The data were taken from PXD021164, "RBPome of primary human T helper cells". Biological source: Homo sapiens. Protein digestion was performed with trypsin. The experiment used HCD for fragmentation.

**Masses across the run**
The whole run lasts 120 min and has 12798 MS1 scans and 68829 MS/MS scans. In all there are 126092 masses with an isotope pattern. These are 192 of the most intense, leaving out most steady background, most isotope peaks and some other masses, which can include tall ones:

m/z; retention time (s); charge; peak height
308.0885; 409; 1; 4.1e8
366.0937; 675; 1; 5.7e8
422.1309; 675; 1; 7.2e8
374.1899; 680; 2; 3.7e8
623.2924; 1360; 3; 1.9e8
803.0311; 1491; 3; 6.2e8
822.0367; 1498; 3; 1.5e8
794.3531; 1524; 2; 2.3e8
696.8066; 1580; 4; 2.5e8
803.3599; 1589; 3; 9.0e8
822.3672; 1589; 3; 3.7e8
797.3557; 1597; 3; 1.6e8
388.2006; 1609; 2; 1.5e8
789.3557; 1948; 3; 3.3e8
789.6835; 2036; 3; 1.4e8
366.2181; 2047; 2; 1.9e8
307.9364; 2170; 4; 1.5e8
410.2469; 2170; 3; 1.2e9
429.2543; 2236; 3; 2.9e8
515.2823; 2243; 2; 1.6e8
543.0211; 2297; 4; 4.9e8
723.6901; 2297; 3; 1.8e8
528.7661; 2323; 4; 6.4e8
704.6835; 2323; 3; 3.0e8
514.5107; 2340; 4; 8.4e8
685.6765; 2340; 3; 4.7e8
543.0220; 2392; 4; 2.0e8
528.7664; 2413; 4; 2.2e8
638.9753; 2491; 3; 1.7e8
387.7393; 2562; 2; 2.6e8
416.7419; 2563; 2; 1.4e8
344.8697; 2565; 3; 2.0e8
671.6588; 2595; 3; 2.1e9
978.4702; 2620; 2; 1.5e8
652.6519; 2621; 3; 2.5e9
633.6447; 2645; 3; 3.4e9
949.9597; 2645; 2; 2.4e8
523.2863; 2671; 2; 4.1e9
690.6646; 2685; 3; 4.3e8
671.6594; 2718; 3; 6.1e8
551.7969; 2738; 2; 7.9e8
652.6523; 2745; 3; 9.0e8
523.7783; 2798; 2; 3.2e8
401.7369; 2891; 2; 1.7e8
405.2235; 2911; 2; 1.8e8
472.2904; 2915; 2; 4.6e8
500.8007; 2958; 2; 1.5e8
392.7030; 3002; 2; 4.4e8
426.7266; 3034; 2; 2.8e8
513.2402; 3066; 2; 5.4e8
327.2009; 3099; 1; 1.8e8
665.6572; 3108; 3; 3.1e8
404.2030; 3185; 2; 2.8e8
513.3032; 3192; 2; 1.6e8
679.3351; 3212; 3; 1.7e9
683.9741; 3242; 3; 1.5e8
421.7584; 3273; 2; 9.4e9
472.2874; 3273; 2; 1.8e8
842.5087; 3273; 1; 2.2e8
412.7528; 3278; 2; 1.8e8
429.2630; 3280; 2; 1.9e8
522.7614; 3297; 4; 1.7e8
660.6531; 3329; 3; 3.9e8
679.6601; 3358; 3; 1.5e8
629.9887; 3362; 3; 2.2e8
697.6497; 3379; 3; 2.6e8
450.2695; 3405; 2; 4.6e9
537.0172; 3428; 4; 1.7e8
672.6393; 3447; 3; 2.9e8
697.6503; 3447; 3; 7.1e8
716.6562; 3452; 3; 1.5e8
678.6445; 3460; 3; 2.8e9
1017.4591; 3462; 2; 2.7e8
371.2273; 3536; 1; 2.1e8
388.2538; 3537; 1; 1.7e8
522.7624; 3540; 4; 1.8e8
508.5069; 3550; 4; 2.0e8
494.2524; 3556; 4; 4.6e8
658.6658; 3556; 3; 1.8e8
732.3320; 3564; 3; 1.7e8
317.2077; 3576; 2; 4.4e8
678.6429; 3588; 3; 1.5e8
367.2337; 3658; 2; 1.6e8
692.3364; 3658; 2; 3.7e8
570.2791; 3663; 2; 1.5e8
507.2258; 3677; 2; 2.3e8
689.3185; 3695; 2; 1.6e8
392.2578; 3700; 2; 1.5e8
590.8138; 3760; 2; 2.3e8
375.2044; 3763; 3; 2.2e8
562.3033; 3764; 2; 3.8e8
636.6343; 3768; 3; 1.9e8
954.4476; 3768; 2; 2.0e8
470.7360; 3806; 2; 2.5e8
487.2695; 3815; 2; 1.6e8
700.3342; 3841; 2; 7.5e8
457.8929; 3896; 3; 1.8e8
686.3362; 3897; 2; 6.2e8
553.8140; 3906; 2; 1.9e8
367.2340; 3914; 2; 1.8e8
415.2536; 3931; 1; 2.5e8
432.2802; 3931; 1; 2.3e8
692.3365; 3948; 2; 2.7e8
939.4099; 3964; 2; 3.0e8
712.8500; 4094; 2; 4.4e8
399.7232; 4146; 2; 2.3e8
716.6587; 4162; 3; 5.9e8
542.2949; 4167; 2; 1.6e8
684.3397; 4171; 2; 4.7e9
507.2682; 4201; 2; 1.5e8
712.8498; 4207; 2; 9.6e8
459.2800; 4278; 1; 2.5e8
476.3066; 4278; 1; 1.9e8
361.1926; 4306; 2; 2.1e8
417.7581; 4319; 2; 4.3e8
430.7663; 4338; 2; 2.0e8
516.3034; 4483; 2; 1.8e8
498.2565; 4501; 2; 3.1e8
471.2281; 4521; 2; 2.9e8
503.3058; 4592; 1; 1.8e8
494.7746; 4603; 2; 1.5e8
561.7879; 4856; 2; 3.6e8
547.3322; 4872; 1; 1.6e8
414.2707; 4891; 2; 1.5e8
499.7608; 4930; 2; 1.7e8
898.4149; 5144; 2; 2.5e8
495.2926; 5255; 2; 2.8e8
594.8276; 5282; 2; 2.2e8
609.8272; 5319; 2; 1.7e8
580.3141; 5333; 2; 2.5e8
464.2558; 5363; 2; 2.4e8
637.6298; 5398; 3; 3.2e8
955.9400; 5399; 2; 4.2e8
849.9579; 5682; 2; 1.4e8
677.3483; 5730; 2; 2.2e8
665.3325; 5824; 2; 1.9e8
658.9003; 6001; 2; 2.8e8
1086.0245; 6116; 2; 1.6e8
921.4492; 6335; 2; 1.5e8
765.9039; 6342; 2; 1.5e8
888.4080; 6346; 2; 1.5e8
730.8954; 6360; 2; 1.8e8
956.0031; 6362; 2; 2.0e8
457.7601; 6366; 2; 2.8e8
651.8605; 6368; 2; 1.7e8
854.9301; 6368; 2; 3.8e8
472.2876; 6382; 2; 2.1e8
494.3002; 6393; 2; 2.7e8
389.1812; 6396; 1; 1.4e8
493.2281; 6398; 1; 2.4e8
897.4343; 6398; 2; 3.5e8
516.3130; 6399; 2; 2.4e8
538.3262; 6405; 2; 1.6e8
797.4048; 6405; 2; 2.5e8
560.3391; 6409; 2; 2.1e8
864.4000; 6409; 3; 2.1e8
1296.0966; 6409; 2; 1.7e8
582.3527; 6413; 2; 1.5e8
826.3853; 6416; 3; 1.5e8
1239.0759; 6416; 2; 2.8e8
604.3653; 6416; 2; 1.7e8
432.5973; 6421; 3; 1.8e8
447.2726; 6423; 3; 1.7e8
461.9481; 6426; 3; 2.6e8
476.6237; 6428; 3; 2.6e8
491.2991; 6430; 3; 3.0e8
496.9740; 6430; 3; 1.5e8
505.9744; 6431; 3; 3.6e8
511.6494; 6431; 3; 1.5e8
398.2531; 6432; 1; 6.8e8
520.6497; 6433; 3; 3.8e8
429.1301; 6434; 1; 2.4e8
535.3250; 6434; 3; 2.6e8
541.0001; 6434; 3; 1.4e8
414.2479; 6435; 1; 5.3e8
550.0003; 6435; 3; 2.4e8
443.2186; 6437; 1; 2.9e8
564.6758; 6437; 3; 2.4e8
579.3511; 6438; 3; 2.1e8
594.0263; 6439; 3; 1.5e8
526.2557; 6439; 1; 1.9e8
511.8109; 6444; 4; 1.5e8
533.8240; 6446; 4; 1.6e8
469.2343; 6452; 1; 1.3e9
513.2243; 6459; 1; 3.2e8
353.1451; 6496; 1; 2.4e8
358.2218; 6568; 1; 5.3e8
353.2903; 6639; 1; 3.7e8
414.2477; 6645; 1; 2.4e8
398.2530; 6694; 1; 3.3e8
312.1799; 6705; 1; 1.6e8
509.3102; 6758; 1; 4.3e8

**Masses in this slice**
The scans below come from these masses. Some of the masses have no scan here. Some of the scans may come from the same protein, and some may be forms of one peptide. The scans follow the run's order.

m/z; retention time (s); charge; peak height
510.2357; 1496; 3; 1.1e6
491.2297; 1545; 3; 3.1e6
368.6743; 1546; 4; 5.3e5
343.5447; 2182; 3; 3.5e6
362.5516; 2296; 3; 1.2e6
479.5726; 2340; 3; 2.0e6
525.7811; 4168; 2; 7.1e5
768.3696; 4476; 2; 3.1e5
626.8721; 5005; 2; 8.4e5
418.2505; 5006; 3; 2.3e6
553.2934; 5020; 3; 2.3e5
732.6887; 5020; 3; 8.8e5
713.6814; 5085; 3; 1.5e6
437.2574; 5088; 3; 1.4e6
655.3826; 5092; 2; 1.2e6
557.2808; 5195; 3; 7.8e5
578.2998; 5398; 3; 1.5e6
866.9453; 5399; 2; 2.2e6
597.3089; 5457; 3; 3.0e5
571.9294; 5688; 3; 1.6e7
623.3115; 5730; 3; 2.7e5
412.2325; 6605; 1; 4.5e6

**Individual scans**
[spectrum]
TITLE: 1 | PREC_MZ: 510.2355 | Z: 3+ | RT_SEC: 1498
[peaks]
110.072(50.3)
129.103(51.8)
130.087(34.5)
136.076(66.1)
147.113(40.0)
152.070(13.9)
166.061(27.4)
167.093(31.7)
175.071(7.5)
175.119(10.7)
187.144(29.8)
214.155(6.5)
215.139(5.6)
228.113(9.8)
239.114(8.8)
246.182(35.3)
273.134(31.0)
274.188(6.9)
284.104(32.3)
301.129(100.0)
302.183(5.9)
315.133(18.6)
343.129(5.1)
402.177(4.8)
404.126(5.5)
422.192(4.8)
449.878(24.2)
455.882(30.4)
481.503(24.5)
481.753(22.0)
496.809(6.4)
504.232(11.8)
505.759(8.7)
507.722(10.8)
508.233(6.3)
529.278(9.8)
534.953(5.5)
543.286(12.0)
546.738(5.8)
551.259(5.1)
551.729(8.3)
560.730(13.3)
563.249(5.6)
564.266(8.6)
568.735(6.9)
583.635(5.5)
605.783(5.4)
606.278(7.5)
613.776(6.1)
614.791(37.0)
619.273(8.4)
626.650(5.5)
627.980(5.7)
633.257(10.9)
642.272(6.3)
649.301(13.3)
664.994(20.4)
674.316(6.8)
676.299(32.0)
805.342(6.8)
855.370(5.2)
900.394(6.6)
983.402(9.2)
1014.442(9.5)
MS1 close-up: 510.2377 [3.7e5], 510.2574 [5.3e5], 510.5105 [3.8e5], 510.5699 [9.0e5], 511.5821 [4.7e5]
First choice: YHTINGH[+57.0215]NC[+57.0215]EVK
Estimated confidence: fairly high
Labelled peaks: {"110.072": "immonium H", "129.103": "y1-H2O", "130.087": "y1-NH3", "136.076": "immonium Y", "147.113": "y1", "187.144": "internal TI-CO", "215.139": "internal TI", "239.114": "internal HT", "246.182": "y2", "273.134": "a2", "301.129": "b2", "402.177": "b3", "404.126": "internal NC[+57.0215]E", "422.192": "y6(2+)", "455.882": "y11(3+)", "504.232": "precursor-H2O(3+)", "507.722": "y8(2+)", "564.266": "y9(2+)", "568.735": "b9-H2O(2+)", "605.783": "y10-H2O(2+)", "606.278": "y10-NH3(2+)", "614.791": "y10(2+)", "633.257": "b10-H2O(2+)", "649.301": "y5", "674.316": "y11-H2O(2+)", "900.394": "y7", "1014.442": "y8"}

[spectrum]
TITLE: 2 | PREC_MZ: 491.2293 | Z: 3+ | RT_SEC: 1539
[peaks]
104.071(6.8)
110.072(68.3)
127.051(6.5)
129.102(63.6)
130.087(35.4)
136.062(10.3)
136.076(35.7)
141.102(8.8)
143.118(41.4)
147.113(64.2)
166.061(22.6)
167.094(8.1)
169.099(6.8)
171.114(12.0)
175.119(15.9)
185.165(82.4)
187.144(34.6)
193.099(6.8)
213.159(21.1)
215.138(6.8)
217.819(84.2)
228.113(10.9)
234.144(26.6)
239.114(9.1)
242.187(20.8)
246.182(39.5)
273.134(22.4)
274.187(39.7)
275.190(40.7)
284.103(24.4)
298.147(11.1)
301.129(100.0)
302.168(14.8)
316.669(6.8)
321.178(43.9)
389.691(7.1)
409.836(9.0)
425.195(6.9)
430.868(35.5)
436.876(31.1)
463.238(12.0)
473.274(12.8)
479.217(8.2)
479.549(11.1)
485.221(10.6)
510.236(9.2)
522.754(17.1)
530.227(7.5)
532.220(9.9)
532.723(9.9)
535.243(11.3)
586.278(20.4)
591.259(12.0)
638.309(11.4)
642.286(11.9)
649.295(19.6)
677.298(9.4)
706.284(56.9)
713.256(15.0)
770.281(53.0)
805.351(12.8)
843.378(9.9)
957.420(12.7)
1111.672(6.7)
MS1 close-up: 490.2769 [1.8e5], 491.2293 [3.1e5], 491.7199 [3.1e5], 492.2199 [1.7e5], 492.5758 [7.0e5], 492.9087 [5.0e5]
Relative to scan 1, the neutral mass is about 57.02 Da lighter. The peaks in common include scan 1's b2, y1, y2 and y5. Shifted by that mass, divided by the ion's charge: scan 1's y7 to 843.378, y8 to 957.420, y8(2+) to 479.217, y10(2+) to 586.278, y11(3+) to 436.876.
First choice: YHTINGHNC[+57.0215]EVK
Estimated confidence: high
Labelled peaks: {"110.072": "immonium H", "129.102": "y1-H2O", "130.087": "y1-NH3", "136.076": "immonium Y", "147.113": "y1", "246.182": "y2", "273.134": "a2", "301.129": "b2", "436.876": "y11(3+)", "479.217": "y8(2+)", "485.221": "precursor-H2O(3+)", "586.278": "y10(2+)", "649.295": "y5", "843.378": "y7", "957.420": "y8"}

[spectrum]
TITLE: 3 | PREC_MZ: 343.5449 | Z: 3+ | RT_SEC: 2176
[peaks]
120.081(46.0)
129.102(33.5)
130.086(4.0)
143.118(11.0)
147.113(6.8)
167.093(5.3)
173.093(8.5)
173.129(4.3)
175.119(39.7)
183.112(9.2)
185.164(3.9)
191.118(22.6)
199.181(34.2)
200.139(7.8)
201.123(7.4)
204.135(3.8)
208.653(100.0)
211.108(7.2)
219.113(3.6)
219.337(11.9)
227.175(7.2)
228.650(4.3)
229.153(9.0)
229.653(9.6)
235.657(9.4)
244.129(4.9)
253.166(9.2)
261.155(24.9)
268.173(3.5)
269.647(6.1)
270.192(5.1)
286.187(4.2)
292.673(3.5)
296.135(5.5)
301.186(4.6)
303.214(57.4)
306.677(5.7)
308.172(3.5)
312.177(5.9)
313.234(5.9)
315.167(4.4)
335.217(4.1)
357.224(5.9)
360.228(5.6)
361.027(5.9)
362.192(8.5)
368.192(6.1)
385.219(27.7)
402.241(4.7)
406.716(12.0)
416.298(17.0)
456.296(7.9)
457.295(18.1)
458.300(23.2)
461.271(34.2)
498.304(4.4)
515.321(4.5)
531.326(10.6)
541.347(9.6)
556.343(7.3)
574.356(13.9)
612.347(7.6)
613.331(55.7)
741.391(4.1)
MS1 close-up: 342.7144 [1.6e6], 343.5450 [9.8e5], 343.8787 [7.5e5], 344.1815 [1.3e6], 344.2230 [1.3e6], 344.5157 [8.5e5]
First choice: IRDIDLKR
Estimated confidence: high
Labelled peaks: {"175.119": "y1", "200.139": "y3-NH3(2+)", "208.653": "y3(2+)", "253.166": "b2-NH3", "270.192": "b2", "286.187": "y2-NH3", "303.214": "y2", "357.224": "a3", "368.192": "b3-NH3", "385.219": "b3", "416.298": "y3", "498.304": "b4", "531.326": "y4", "613.331": "b5"}

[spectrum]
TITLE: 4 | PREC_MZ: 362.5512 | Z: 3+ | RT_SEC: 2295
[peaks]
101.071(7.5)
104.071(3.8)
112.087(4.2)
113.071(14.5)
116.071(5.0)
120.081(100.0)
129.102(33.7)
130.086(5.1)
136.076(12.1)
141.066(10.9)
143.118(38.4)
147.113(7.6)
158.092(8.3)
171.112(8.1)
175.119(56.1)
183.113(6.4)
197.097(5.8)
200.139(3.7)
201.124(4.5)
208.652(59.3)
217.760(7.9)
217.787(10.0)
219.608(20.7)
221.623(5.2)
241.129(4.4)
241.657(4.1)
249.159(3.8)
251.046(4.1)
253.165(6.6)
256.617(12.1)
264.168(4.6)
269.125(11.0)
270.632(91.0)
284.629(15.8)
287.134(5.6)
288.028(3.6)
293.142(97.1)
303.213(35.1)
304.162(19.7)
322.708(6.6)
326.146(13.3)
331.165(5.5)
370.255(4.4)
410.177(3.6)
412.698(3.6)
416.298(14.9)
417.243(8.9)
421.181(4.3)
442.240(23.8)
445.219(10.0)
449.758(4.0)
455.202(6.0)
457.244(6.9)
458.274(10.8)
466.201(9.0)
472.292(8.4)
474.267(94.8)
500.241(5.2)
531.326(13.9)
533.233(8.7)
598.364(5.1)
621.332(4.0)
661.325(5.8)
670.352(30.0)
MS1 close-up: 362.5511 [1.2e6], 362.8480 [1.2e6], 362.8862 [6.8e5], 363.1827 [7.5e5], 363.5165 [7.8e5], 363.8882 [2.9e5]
Against scan 3, the neutral mass is about 57.02 Da heavier. The peaks in common include scan 3's y1, y2, y3, y3(2+) and y4. Moved by the same mass: that scan's b3 to 442.240, b5 to 670.352.
First choice: IRD[+57.0215]IDLKR
Estimated confidence: low
Other possibilities: [+57.0215]-IRDIDLKR - very low
The site of the modification is ambiguous.
Labelled peaks (top candidate): {"112.087": "immonium R-NH3", "158.092": "y1-NH3", "175.119": "y1", "200.139": "y3-NH3(2+)", "208.652": "y3(2+)", "221.623": "b3(2+)", "253.165": "b2-NH3", "303.213": "y2", "322.708": "y5(2+)", "416.298": "y3", "442.240": "b3", "531.326": "y4", "670.352": "b5"}

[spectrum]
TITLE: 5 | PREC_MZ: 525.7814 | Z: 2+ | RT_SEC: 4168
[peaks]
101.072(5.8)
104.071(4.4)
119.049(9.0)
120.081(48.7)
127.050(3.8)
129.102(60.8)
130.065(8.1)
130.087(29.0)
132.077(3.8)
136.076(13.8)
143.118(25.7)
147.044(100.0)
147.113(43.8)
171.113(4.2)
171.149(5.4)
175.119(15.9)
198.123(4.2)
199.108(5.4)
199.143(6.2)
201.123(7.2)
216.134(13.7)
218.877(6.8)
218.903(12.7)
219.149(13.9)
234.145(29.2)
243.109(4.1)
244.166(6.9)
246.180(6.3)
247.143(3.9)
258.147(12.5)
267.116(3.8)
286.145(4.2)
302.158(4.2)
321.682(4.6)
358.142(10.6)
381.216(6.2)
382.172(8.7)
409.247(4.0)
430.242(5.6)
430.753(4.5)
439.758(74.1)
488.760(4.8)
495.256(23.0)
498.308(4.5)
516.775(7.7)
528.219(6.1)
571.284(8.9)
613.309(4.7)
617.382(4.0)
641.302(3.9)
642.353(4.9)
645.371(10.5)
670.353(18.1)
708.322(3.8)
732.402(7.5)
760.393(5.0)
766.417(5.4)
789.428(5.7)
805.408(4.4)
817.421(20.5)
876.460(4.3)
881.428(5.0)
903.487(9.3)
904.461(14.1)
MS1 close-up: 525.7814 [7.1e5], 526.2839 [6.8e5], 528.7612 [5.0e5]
First choice: D[+57.0215]LREVFSK
Estimated confidence: low
Other possibilities: [+57.0215]-DLREVFSK - very low
The site of the modification is ambiguous.
Labelled peaks (top candidate): {"120.081": "immonium F", "129.102": "y1-H2O", "130.087": "y1-NH3", "147.113": "y1", "216.134": "y2-H2O", "219.149": "internal VF-CO", "234.145": "y2", "247.143": "internal VF", "258.147": "a2", "286.145": "b2", "381.216": "y3", "430.753": "y7-H2O(2+)", "439.758": "y7(2+)", "498.308": "internal LREV", "516.775": "precursor-H2O(2+)", "571.284": "b4", "670.353": "b5", "789.428": "a6", "817.421": "b6", "876.460": "a7", "904.461": "b7"}

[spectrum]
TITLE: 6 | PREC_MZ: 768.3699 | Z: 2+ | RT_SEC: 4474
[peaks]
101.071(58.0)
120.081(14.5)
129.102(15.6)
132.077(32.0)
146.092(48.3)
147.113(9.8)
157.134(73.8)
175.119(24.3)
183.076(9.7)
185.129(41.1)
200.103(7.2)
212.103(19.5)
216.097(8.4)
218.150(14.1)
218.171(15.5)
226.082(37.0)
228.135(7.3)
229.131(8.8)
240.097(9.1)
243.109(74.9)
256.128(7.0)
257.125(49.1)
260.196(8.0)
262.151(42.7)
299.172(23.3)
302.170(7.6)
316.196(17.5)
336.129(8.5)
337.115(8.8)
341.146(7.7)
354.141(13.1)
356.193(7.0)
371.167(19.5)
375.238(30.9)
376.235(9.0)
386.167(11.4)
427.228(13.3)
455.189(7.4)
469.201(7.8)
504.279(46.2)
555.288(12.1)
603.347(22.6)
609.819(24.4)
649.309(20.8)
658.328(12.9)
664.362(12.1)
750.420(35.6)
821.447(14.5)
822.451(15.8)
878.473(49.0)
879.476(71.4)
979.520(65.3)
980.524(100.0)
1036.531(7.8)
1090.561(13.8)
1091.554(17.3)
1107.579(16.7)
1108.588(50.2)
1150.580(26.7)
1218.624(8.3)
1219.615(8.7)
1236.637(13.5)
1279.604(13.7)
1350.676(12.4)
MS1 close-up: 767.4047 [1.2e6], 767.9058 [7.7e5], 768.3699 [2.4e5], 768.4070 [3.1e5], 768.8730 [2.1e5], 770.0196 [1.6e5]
First choice: [+57.0215]-AQEGGGSEVFQELK
Estimated confidence: medium
Labelled peaks: {"101.071": "a1", "120.081": "immonium F", "129.102": "y1-H2O", "147.113": "y1", "229.131": "a2", "240.097": "b2-NH3", "257.125": "b2", "260.196": "y2", "386.167": "b3", "664.362": "y5", "979.520": "y8", "1036.531": "y9", "1150.580": "y11", "1279.604": "y12"}

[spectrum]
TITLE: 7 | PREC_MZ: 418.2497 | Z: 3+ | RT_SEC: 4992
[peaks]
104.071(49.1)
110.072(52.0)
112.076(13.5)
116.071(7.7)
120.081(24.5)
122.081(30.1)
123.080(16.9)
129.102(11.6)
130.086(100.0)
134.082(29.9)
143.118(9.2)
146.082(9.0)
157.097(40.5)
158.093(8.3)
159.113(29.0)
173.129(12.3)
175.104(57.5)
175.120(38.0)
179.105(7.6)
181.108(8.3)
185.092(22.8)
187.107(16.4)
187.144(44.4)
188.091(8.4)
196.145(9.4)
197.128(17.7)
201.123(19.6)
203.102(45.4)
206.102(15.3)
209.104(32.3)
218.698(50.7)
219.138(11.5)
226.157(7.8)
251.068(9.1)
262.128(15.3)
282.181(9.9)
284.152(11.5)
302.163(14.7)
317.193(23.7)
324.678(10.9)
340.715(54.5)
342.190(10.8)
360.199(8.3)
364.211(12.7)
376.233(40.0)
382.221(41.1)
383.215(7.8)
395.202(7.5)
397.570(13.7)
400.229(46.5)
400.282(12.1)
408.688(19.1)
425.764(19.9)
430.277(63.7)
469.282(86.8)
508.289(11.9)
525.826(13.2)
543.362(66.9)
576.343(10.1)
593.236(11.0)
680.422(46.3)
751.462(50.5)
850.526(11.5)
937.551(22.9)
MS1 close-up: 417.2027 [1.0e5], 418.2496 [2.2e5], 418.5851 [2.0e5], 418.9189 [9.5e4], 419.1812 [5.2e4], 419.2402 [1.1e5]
First choice: TTISVAHLLAAR
Estimated confidence: high
Labelled peaks: {"110.072": "immonium H", "158.093": "y1-NH3", "159.113": "internal SV-CO", "173.129": "internal IS-CO", "175.104": "a2", "175.120": "y1", "181.108": "internal AH-CO", "185.092": "b2-H2O", "187.107": "internal SV", "201.123": "internal IS", "203.102": "b2", "209.104": "internal AH", "317.193": "y3", "340.715": "y6(2+)", "376.233": "y7(2+)", "395.202": "internal SVAH", "425.764": "y8(2+)", "430.277": "y4", "469.282": "y9(2+)", "525.826": "y10(2+)", "543.362": "y5", "576.343": "y11(2+)", "680.422": "y6", "751.462": "y7", "850.526": "y8", "937.551": "y9"}

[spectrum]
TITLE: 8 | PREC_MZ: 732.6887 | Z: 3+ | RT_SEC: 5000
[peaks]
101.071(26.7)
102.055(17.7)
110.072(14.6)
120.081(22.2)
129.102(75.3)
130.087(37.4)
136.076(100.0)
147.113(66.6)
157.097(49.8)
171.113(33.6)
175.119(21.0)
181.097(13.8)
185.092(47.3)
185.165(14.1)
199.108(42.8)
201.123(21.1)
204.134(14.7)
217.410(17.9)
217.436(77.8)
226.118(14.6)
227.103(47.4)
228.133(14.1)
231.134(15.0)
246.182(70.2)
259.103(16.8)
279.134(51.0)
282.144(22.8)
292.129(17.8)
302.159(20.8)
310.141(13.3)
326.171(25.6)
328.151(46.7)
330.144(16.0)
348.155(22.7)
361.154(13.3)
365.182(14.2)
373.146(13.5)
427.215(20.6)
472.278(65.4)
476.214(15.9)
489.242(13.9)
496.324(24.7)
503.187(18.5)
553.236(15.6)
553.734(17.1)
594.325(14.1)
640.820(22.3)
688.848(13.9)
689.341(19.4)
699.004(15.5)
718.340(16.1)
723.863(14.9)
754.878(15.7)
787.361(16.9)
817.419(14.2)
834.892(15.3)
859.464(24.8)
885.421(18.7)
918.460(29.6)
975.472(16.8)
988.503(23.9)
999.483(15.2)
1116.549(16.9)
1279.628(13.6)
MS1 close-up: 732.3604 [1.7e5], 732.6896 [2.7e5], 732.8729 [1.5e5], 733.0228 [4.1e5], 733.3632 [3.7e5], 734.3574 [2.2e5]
First choice: TPEVTC[+57.0215]VVVDVSH[+57.0215]EDPEVK
Estimated confidence: low
Other possibilities: TPEVTC[+57.0215]VVVDVSHE[+57.0215]DPEVK - very low; TPEVTC[+57.0215]VVVDVSHED[+57.0215]PEVK - very low; TPEVTC[+57.0215]VVVD[+57.0215]VSHEDPEVK - very low
The site of the modification is ambiguous.
Labelled peaks (top candidate): {"102.055": "immonium E", "110.072": "immonium H", "129.102": "y1-H2O", "130.087": "y1-NH3", "147.113": "y1", "171.113": "a2", "181.097": "b2-H2O", "199.108": "b2", "228.133": "y4-NH3(2+)", "246.182": "y2", "310.141": "b3-H2O", "326.171": "internal PEV", "328.151": "b3", "361.154": "internal VTC[+57.0215]", "427.215": "b4", "472.278": "y4", "699.004": "y18(3+)", "754.878": "y13(2+)", "787.361": "b7", "834.892": "y14(2+)", "885.421": "y15(2+)", "999.483": "y17(2+)"}

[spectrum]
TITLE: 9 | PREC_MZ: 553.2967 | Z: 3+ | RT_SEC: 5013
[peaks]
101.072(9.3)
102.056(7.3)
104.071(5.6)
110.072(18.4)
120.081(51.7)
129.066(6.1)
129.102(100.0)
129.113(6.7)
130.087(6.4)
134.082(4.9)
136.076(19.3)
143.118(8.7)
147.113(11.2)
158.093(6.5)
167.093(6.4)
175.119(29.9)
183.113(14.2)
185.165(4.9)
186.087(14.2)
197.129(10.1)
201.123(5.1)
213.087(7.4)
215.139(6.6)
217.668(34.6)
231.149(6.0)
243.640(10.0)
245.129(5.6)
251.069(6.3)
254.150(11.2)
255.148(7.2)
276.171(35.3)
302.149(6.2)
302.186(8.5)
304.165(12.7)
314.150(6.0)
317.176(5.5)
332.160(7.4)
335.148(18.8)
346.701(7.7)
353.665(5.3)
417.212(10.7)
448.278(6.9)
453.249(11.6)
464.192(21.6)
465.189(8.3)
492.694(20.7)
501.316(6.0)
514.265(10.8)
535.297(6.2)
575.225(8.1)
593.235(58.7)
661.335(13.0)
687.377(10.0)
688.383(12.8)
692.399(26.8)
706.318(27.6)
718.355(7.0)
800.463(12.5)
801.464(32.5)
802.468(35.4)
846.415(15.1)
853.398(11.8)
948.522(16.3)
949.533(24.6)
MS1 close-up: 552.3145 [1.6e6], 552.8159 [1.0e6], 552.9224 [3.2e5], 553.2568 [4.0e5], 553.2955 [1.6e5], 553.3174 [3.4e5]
First choice: VC[+57.0215]AH[+57.0215]ITNIPFSITK
Estimated confidence: very low
Other possibilities: [+57.0215]-VC[+57.0215]AHITNIPFSITK - very low
The site of the modification is ambiguous.
Labelled peaks (top candidate): {"110.072": "immonium H", "120.081": "immonium F", "129.102": "y1-H2O", "130.087": "y1-NH3", "147.113": "y1", "346.701": "y6(2+)", "448.278": "y4", "692.399": "y6", "853.398": "b7"}

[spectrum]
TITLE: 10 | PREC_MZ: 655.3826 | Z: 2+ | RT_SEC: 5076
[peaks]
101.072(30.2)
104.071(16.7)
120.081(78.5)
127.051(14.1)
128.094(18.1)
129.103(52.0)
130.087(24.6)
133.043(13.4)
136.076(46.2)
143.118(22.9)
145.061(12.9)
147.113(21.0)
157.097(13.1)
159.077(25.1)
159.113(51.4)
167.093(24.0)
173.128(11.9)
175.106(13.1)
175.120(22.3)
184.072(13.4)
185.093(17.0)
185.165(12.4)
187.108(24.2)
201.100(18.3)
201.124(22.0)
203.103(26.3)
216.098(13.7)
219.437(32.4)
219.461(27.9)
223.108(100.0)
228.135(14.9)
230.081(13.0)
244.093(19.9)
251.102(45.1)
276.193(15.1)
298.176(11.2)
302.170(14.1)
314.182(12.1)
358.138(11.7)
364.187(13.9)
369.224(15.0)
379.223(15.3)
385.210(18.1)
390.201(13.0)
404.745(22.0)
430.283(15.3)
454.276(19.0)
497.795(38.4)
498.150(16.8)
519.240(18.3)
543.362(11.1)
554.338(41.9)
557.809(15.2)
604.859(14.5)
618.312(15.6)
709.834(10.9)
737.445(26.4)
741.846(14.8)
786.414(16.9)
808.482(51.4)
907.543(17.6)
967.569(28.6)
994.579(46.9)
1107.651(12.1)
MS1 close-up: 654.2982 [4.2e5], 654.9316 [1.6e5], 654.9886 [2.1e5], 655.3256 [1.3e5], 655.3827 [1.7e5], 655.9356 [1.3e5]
Relative to scan 7, the neutral mass is about 57.02 Da heavier. Recurring here: that scan's b2, y1, y4 and y5. Moved by the same mass, divided by the ion's charge: scan 7's y6 to 737.445, y6(2+) to 369.224, y7 to 808.482, y7(2+) to 404.745, y8 to 907.543.
First choice: TTISVAH[+57.0215]LLAAR
Estimated confidence: fairly high
Labelled peaks: {"175.106": "a2", "175.120": "y1", "185.093": "b2-H2O", "203.103": "b2", "298.176": "b3-H2O", "302.170": "internal TIS", "369.224": "y6(2+)", "385.210": "b4-H2O", "404.745": "y7(2+)", "430.283": "y4", "454.276": "y8(2+)", "497.795": "y9(2+)", "543.362": "y5", "554.338": "y10(2+)", "604.859": "y11(2+)", "737.445": "y6", "808.482": "y7", "907.543": "y8", "994.579": "y9", "1107.651": "y10"}

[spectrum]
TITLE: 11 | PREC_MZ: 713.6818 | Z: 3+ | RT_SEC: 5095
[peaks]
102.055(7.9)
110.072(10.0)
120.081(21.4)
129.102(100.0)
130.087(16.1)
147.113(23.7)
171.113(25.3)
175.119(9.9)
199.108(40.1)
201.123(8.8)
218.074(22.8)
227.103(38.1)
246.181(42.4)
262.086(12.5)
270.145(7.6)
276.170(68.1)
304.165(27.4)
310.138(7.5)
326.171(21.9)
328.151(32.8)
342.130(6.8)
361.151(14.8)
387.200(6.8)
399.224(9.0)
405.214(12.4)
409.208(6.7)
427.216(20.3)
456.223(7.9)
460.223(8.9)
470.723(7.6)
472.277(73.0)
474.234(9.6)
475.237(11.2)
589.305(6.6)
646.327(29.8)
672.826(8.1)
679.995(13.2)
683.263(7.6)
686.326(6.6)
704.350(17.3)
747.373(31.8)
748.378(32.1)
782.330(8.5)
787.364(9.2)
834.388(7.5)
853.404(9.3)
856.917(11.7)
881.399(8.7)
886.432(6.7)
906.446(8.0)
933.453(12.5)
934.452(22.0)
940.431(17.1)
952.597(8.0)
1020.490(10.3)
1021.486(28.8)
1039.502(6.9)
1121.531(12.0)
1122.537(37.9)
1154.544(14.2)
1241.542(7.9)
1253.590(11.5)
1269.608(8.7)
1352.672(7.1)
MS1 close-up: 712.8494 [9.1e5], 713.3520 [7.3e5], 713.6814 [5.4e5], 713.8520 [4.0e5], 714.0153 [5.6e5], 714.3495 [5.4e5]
First choice: TPEVTC[+57.0215]VVVDVSHEDPEVK
Estimated confidence: high
Labelled peaks: {"102.055": "immonium E", "110.072": "immonium H", "129.102": "y1-H2O", "130.087": "y1-NH3", "147.113": "y1", "171.113": "a2", "199.108": "b2", "246.181": "y2", "310.138": "b3-H2O", "326.171": "internal PEV", "328.151": "b3", "342.130": "internal EDP", "361.151": "internal VTC[+57.0215]", "399.224": "a4", "409.208": "b4-H2O", "427.216": "b4", "460.223": "internal VTC[+57.0215]V", "470.723": "y8(2+)", "472.277": "y4", "679.995": "y18(3+)", "787.364": "b7", "834.388": "b15(2+)", "853.404": "y7", "856.917": "y15(2+)", "886.432": "b8", "906.446": "y16(2+)", "940.431": "y8", "1021.486": "y9-H2O", "1039.502": "y9", "1154.544": "y10", "1253.590": "y11", "1352.672": "y12"}

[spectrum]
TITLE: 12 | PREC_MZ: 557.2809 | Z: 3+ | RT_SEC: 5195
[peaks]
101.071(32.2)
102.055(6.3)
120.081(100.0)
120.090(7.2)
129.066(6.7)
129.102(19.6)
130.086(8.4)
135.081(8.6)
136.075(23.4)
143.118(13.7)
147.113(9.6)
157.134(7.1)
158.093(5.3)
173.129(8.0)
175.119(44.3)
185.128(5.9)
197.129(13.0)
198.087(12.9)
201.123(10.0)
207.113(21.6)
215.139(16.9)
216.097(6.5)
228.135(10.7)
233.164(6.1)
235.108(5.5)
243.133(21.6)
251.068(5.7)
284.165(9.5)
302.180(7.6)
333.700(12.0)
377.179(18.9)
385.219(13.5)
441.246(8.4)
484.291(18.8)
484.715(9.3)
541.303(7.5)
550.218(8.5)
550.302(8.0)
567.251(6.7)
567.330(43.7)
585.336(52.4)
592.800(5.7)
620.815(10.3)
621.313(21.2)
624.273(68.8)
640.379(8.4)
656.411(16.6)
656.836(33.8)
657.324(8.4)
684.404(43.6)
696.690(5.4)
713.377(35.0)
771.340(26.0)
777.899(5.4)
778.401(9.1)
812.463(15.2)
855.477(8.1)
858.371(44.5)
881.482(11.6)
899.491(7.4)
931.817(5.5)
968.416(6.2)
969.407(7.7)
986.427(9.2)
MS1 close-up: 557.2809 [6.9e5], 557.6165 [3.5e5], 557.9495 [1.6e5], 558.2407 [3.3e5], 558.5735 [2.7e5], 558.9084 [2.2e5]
First choice: RLDVTVQSFGW[+3.9949]SDR
Estimated confidence: fairly high
Labelled peaks: {"101.071": "immonium Q", "120.081": "immonium F", "158.093": "y1-NH3", "173.129": "internal VT-CO", "175.119": "y1", "198.087": "internal QS-H2O", "201.123": "internal VT", "207.113": "internal SF-CO", "216.097": "internal QS", "228.135": "internal VQ", "235.108": "internal SF", "284.165": "b5-H2O(2+)", "333.700": "b6-H2O(2+)", "377.179": "y3", "385.219": "b3", "441.246": "b8-H2O(2+)", "484.291": "b4", "484.715": "y8-H2O(2+)", "567.251": "y4", "567.330": "b5-H2O", "585.336": "b5", "624.273": "y5", "656.411": "a6", "684.404": "b6", "771.340": "y6", "812.463": "b7", "858.371": "y7", "881.482": "b8-H2O", "899.491": "b8", "968.416": "y8-H2O", "969.407": "y8-NH3", "986.427": "y8"}

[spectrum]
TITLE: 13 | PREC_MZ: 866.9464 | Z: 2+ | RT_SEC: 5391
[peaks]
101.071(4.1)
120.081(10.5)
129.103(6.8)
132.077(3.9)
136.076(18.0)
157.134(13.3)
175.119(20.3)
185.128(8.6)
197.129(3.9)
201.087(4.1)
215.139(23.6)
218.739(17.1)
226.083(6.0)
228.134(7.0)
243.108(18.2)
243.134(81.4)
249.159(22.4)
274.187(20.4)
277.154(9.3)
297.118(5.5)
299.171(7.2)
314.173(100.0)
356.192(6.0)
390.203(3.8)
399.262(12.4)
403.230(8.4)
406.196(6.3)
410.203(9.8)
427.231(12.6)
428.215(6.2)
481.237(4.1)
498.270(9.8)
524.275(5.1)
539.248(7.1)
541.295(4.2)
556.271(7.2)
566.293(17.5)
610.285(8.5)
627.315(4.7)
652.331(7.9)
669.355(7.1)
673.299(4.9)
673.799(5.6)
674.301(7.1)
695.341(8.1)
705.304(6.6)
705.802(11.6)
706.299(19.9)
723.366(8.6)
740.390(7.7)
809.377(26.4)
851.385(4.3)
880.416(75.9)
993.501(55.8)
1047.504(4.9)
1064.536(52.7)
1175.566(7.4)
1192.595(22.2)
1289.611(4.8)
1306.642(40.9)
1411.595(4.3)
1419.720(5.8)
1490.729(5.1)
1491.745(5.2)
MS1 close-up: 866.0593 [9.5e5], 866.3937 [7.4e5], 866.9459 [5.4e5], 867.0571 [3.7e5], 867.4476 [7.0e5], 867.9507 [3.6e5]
First choice: IEAINQAIANEYEVR
Estimated confidence: high
Labelled peaks: {"101.071": "immonium Q", "136.076": "immonium Y", "157.134": "internal AI-CO", "175.119": "y1", "185.128": "internal AI", "201.087": "internal EA", "215.139": "a2", "228.134": "internal IN", "243.108": "internal NQ", "243.134": "b2", "274.187": "y2", "299.171": "internal AIN", "314.173": "b3", "356.192": "internal INQ", "403.230": "y3", "427.231": "internal AINQ", "428.215": "internal EAIN", "524.275": "b5-NH3", "541.295": "b5", "566.293": "y4", "652.331": "b6-NH3", "669.355": "b6", "695.341": "y5", "723.366": "b7-NH3", "740.390": "b7", "809.377": "y6", "880.416": "y7", "993.501": "y8", "1047.504": "y9-NH3", "1064.536": "y9", "1175.566": "y10-NH3", "1192.595": "y10", "1289.611": "y11-NH3", "1306.642": "y11", "1419.720": "y12"}

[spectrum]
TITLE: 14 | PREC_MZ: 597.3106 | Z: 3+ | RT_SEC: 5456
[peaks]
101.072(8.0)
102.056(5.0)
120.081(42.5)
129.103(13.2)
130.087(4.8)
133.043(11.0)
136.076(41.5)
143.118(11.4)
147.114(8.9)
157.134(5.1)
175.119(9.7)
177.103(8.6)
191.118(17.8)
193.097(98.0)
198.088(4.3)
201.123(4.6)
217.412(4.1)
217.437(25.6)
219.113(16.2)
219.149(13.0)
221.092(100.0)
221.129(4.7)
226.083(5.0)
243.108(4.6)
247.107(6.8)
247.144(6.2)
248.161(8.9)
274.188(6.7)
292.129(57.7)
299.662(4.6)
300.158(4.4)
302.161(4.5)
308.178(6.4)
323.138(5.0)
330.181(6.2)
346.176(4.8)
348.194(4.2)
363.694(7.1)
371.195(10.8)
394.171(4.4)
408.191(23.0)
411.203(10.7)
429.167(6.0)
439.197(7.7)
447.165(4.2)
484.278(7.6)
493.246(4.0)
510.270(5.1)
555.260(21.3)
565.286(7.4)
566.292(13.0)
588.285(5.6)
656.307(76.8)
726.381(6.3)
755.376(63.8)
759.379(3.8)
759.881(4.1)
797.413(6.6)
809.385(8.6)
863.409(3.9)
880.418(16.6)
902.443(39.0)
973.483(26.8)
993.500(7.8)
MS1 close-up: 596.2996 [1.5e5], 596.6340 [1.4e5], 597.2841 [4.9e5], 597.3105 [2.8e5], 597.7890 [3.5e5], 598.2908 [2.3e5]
First choice: [+57.0215]-IEAINQAIANEYEVR
Estimated confidence: very low
Other possibilities: IE[+57.0215]AINQAIANEYEVR - very low
The site of the modification is ambiguous.
Labelled peaks (top candidate): {"101.072": "immonium Q", "102.056": "immonium E", "136.076": "immonium Y", "143.118": "a1", "175.119": "y1", "274.188": "y2", "300.158": "b2", "371.195": "b3", "484.278": "b4", "566.292": "y4", "588.285": "y10-NH3(2+)", "726.381": "b6", "797.413": "b7", "809.385": "y6", "880.418": "y7", "993.500": "y8"}

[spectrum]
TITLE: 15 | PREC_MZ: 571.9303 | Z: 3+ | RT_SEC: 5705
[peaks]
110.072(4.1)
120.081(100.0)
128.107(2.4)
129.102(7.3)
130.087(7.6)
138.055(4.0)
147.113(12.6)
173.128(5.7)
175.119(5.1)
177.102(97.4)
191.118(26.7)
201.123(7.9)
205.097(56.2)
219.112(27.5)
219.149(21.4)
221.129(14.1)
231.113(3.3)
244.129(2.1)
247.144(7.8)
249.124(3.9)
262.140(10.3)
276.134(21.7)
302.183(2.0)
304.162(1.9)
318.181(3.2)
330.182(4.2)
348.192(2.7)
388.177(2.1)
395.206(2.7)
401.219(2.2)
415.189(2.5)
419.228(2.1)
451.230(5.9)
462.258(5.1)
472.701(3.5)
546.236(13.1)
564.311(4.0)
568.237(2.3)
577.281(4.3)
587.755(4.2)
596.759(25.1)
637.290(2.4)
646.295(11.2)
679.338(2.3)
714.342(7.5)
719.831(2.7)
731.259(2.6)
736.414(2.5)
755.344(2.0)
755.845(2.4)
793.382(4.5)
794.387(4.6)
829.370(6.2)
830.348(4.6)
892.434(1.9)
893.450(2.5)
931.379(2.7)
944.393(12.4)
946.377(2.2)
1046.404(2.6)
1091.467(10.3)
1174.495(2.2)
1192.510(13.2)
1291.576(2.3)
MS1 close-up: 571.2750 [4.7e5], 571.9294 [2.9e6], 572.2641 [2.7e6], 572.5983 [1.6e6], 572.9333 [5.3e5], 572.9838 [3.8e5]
First choice: GFAFVTFDDHDTVDK
Estimated confidence: high
Labelled peaks: {"110.072": "immonium H", "120.081": "immonium F", "129.102": "y1-H2O", "130.087": "y1-NH3", "147.113": "y1", "173.128": "internal VT-CO", "177.102": "a2", "191.118": "internal FA-CO", "201.123": "internal VT", "205.097": "b2", "219.112": "internal FA", "219.149": "internal FV-CO", "221.129": "internal TF-CO", "231.113": "internal TF-H2O", "244.129": "y2-H2O", "247.144": "internal FV", "249.124": "internal TF", "262.140": "y2", "276.134": "b3", "318.181": "internal AFV", "330.182": "internal FVT-H2O", "348.192": "internal FVT", "415.189": "y7(2+)", "419.228": "internal AFVT", "462.258": "y4", "472.701": "y8(2+)", "546.236": "y9(2+)", "577.281": "y5", "587.755": "y10-H2O(2+)", "596.759": "y10(2+)", "637.290": "y11-H2O(2+)", "646.295": "y11(2+)", "714.342": "y6", "719.831": "y12(2+)", "755.344": "y13(2+)", "755.845": "y13(2+) isotope", "829.370": "y7", "944.393": "y8", "1091.467": "y9", "1174.495": "y10-H2O", "1192.510": "y10", "1291.576": "y11"}

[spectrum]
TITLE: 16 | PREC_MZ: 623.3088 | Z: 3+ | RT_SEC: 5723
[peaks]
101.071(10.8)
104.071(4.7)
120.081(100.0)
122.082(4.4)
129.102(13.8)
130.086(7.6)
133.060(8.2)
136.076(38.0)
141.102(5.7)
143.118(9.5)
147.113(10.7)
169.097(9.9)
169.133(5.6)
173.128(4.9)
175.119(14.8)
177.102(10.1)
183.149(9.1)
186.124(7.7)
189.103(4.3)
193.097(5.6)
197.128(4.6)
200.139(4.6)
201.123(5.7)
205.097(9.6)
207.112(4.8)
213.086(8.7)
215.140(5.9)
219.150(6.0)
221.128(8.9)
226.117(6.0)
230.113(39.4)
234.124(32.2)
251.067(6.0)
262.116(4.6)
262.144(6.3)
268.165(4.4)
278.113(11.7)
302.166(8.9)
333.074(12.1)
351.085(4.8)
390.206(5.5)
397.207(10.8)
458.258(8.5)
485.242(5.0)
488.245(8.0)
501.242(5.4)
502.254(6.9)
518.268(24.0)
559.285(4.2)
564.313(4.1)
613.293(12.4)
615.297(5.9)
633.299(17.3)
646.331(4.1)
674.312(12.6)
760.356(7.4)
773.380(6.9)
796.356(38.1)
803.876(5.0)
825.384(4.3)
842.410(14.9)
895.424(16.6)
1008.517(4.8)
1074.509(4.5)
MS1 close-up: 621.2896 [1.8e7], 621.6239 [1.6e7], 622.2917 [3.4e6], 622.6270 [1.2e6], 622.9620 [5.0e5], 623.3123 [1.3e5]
First choice: [+57.0215]-YGPIADVSIVYDQQSR
Estimated confidence: medium
Labelled peaks: {"101.071": "immonium Q", "136.076": "immonium Y", "175.119": "y1", "193.097": "a1", "268.165": "internal GPI", "278.113": "b2", "390.206": "y3", "397.207": "internal PIAD", "488.245": "b4", "501.242": "y4-NH3", "518.268": "y4", "559.285": "b5", "633.299": "y5", "674.312": "b6", "773.380": "b7", "796.356": "y6", "842.410": "b8-H2O", "895.424": "y7", "1008.517": "y8"}

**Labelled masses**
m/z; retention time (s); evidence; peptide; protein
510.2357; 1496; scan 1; YHTINGH[+57.0215]NC[+57.0215]EVK; HNRNPA3
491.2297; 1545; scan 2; YHTINGHNC[+57.0215]EVK; HNRNPA3
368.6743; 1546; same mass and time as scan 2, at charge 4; YHTINGHNC[+57.0215]EVK; HNRNPA3
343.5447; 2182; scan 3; IRDIDLKR; SRSF5
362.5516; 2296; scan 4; IRD[+57.0215]IDLKR (site uncertain); SRSF5
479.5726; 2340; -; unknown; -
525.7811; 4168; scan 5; D[+57.0215]LREVFSK (site uncertain); TRA2B
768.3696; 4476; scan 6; [+57.0215]-AQEGGGSEVFQELK (uncertain); FAM98A, if the peptide is right
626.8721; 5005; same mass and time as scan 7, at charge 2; TTISVAHLLAAR; FAM98A
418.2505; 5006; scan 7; TTISVAHLLAAR; FAM98A
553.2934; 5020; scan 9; VC[+57.0215]AH[+57.0215]ITNIPFSITK (only a guess); RBM12, if the peptide is right
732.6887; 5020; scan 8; TPEVTC[+57.0215]VVVDVSH[+57.0215]EDPEVK (only a guess); Immunoglobulin gamma-1 heavy chain (P0DOX5) (or a close relative), if the peptide is right
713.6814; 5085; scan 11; TPEVTC[+57.0215]VVVDVSHEDPEVK; Immunoglobulin gamma-1 heavy chain (P0DOX5) (or a close relative)
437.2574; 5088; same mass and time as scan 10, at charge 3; TTISVAH[+57.0215]LLAAR; FAM98A
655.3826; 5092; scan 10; TTISVAH[+57.0215]LLAAR; FAM98A
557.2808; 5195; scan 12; RLDVTVQSFGW[+3.9949]SDR; FAM98A (or a close relative)
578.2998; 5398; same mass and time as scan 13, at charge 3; IEAINQAIANEYEVR; FAM98A
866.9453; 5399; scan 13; IEAINQAIANEYEVR; FAM98A
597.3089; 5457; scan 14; [+57.0215]-IEAINQAIANEYEVR (only a guess); FAM98A, if the peptide is right
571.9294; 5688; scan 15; GFAFVTFDDHDTVDK; HNRNPA3
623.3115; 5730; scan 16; [+57.0215]-YGPIADVSIVYDQQSR (uncertain); TRA2B, if the peptide is right
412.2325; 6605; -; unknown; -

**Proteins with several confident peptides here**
- Scans 1, 2 and 15: 2 peptides of Heterogeneous nuclear ribonucleoprotein A3 (HNRNPA3, P51991). These scans cover residues 168-182 and 188-199 of its 378 residues.
- Scans 7, 10, 12 and 13: 3 peptides of Protein FAM98A (FAM98A, Q8NCA5). These scans cover residues 204-218, 225-238 and 261-272 of its 518 residues. 1 of the peptides could also come from a close relative. Scans 6 and 14 may belong here too.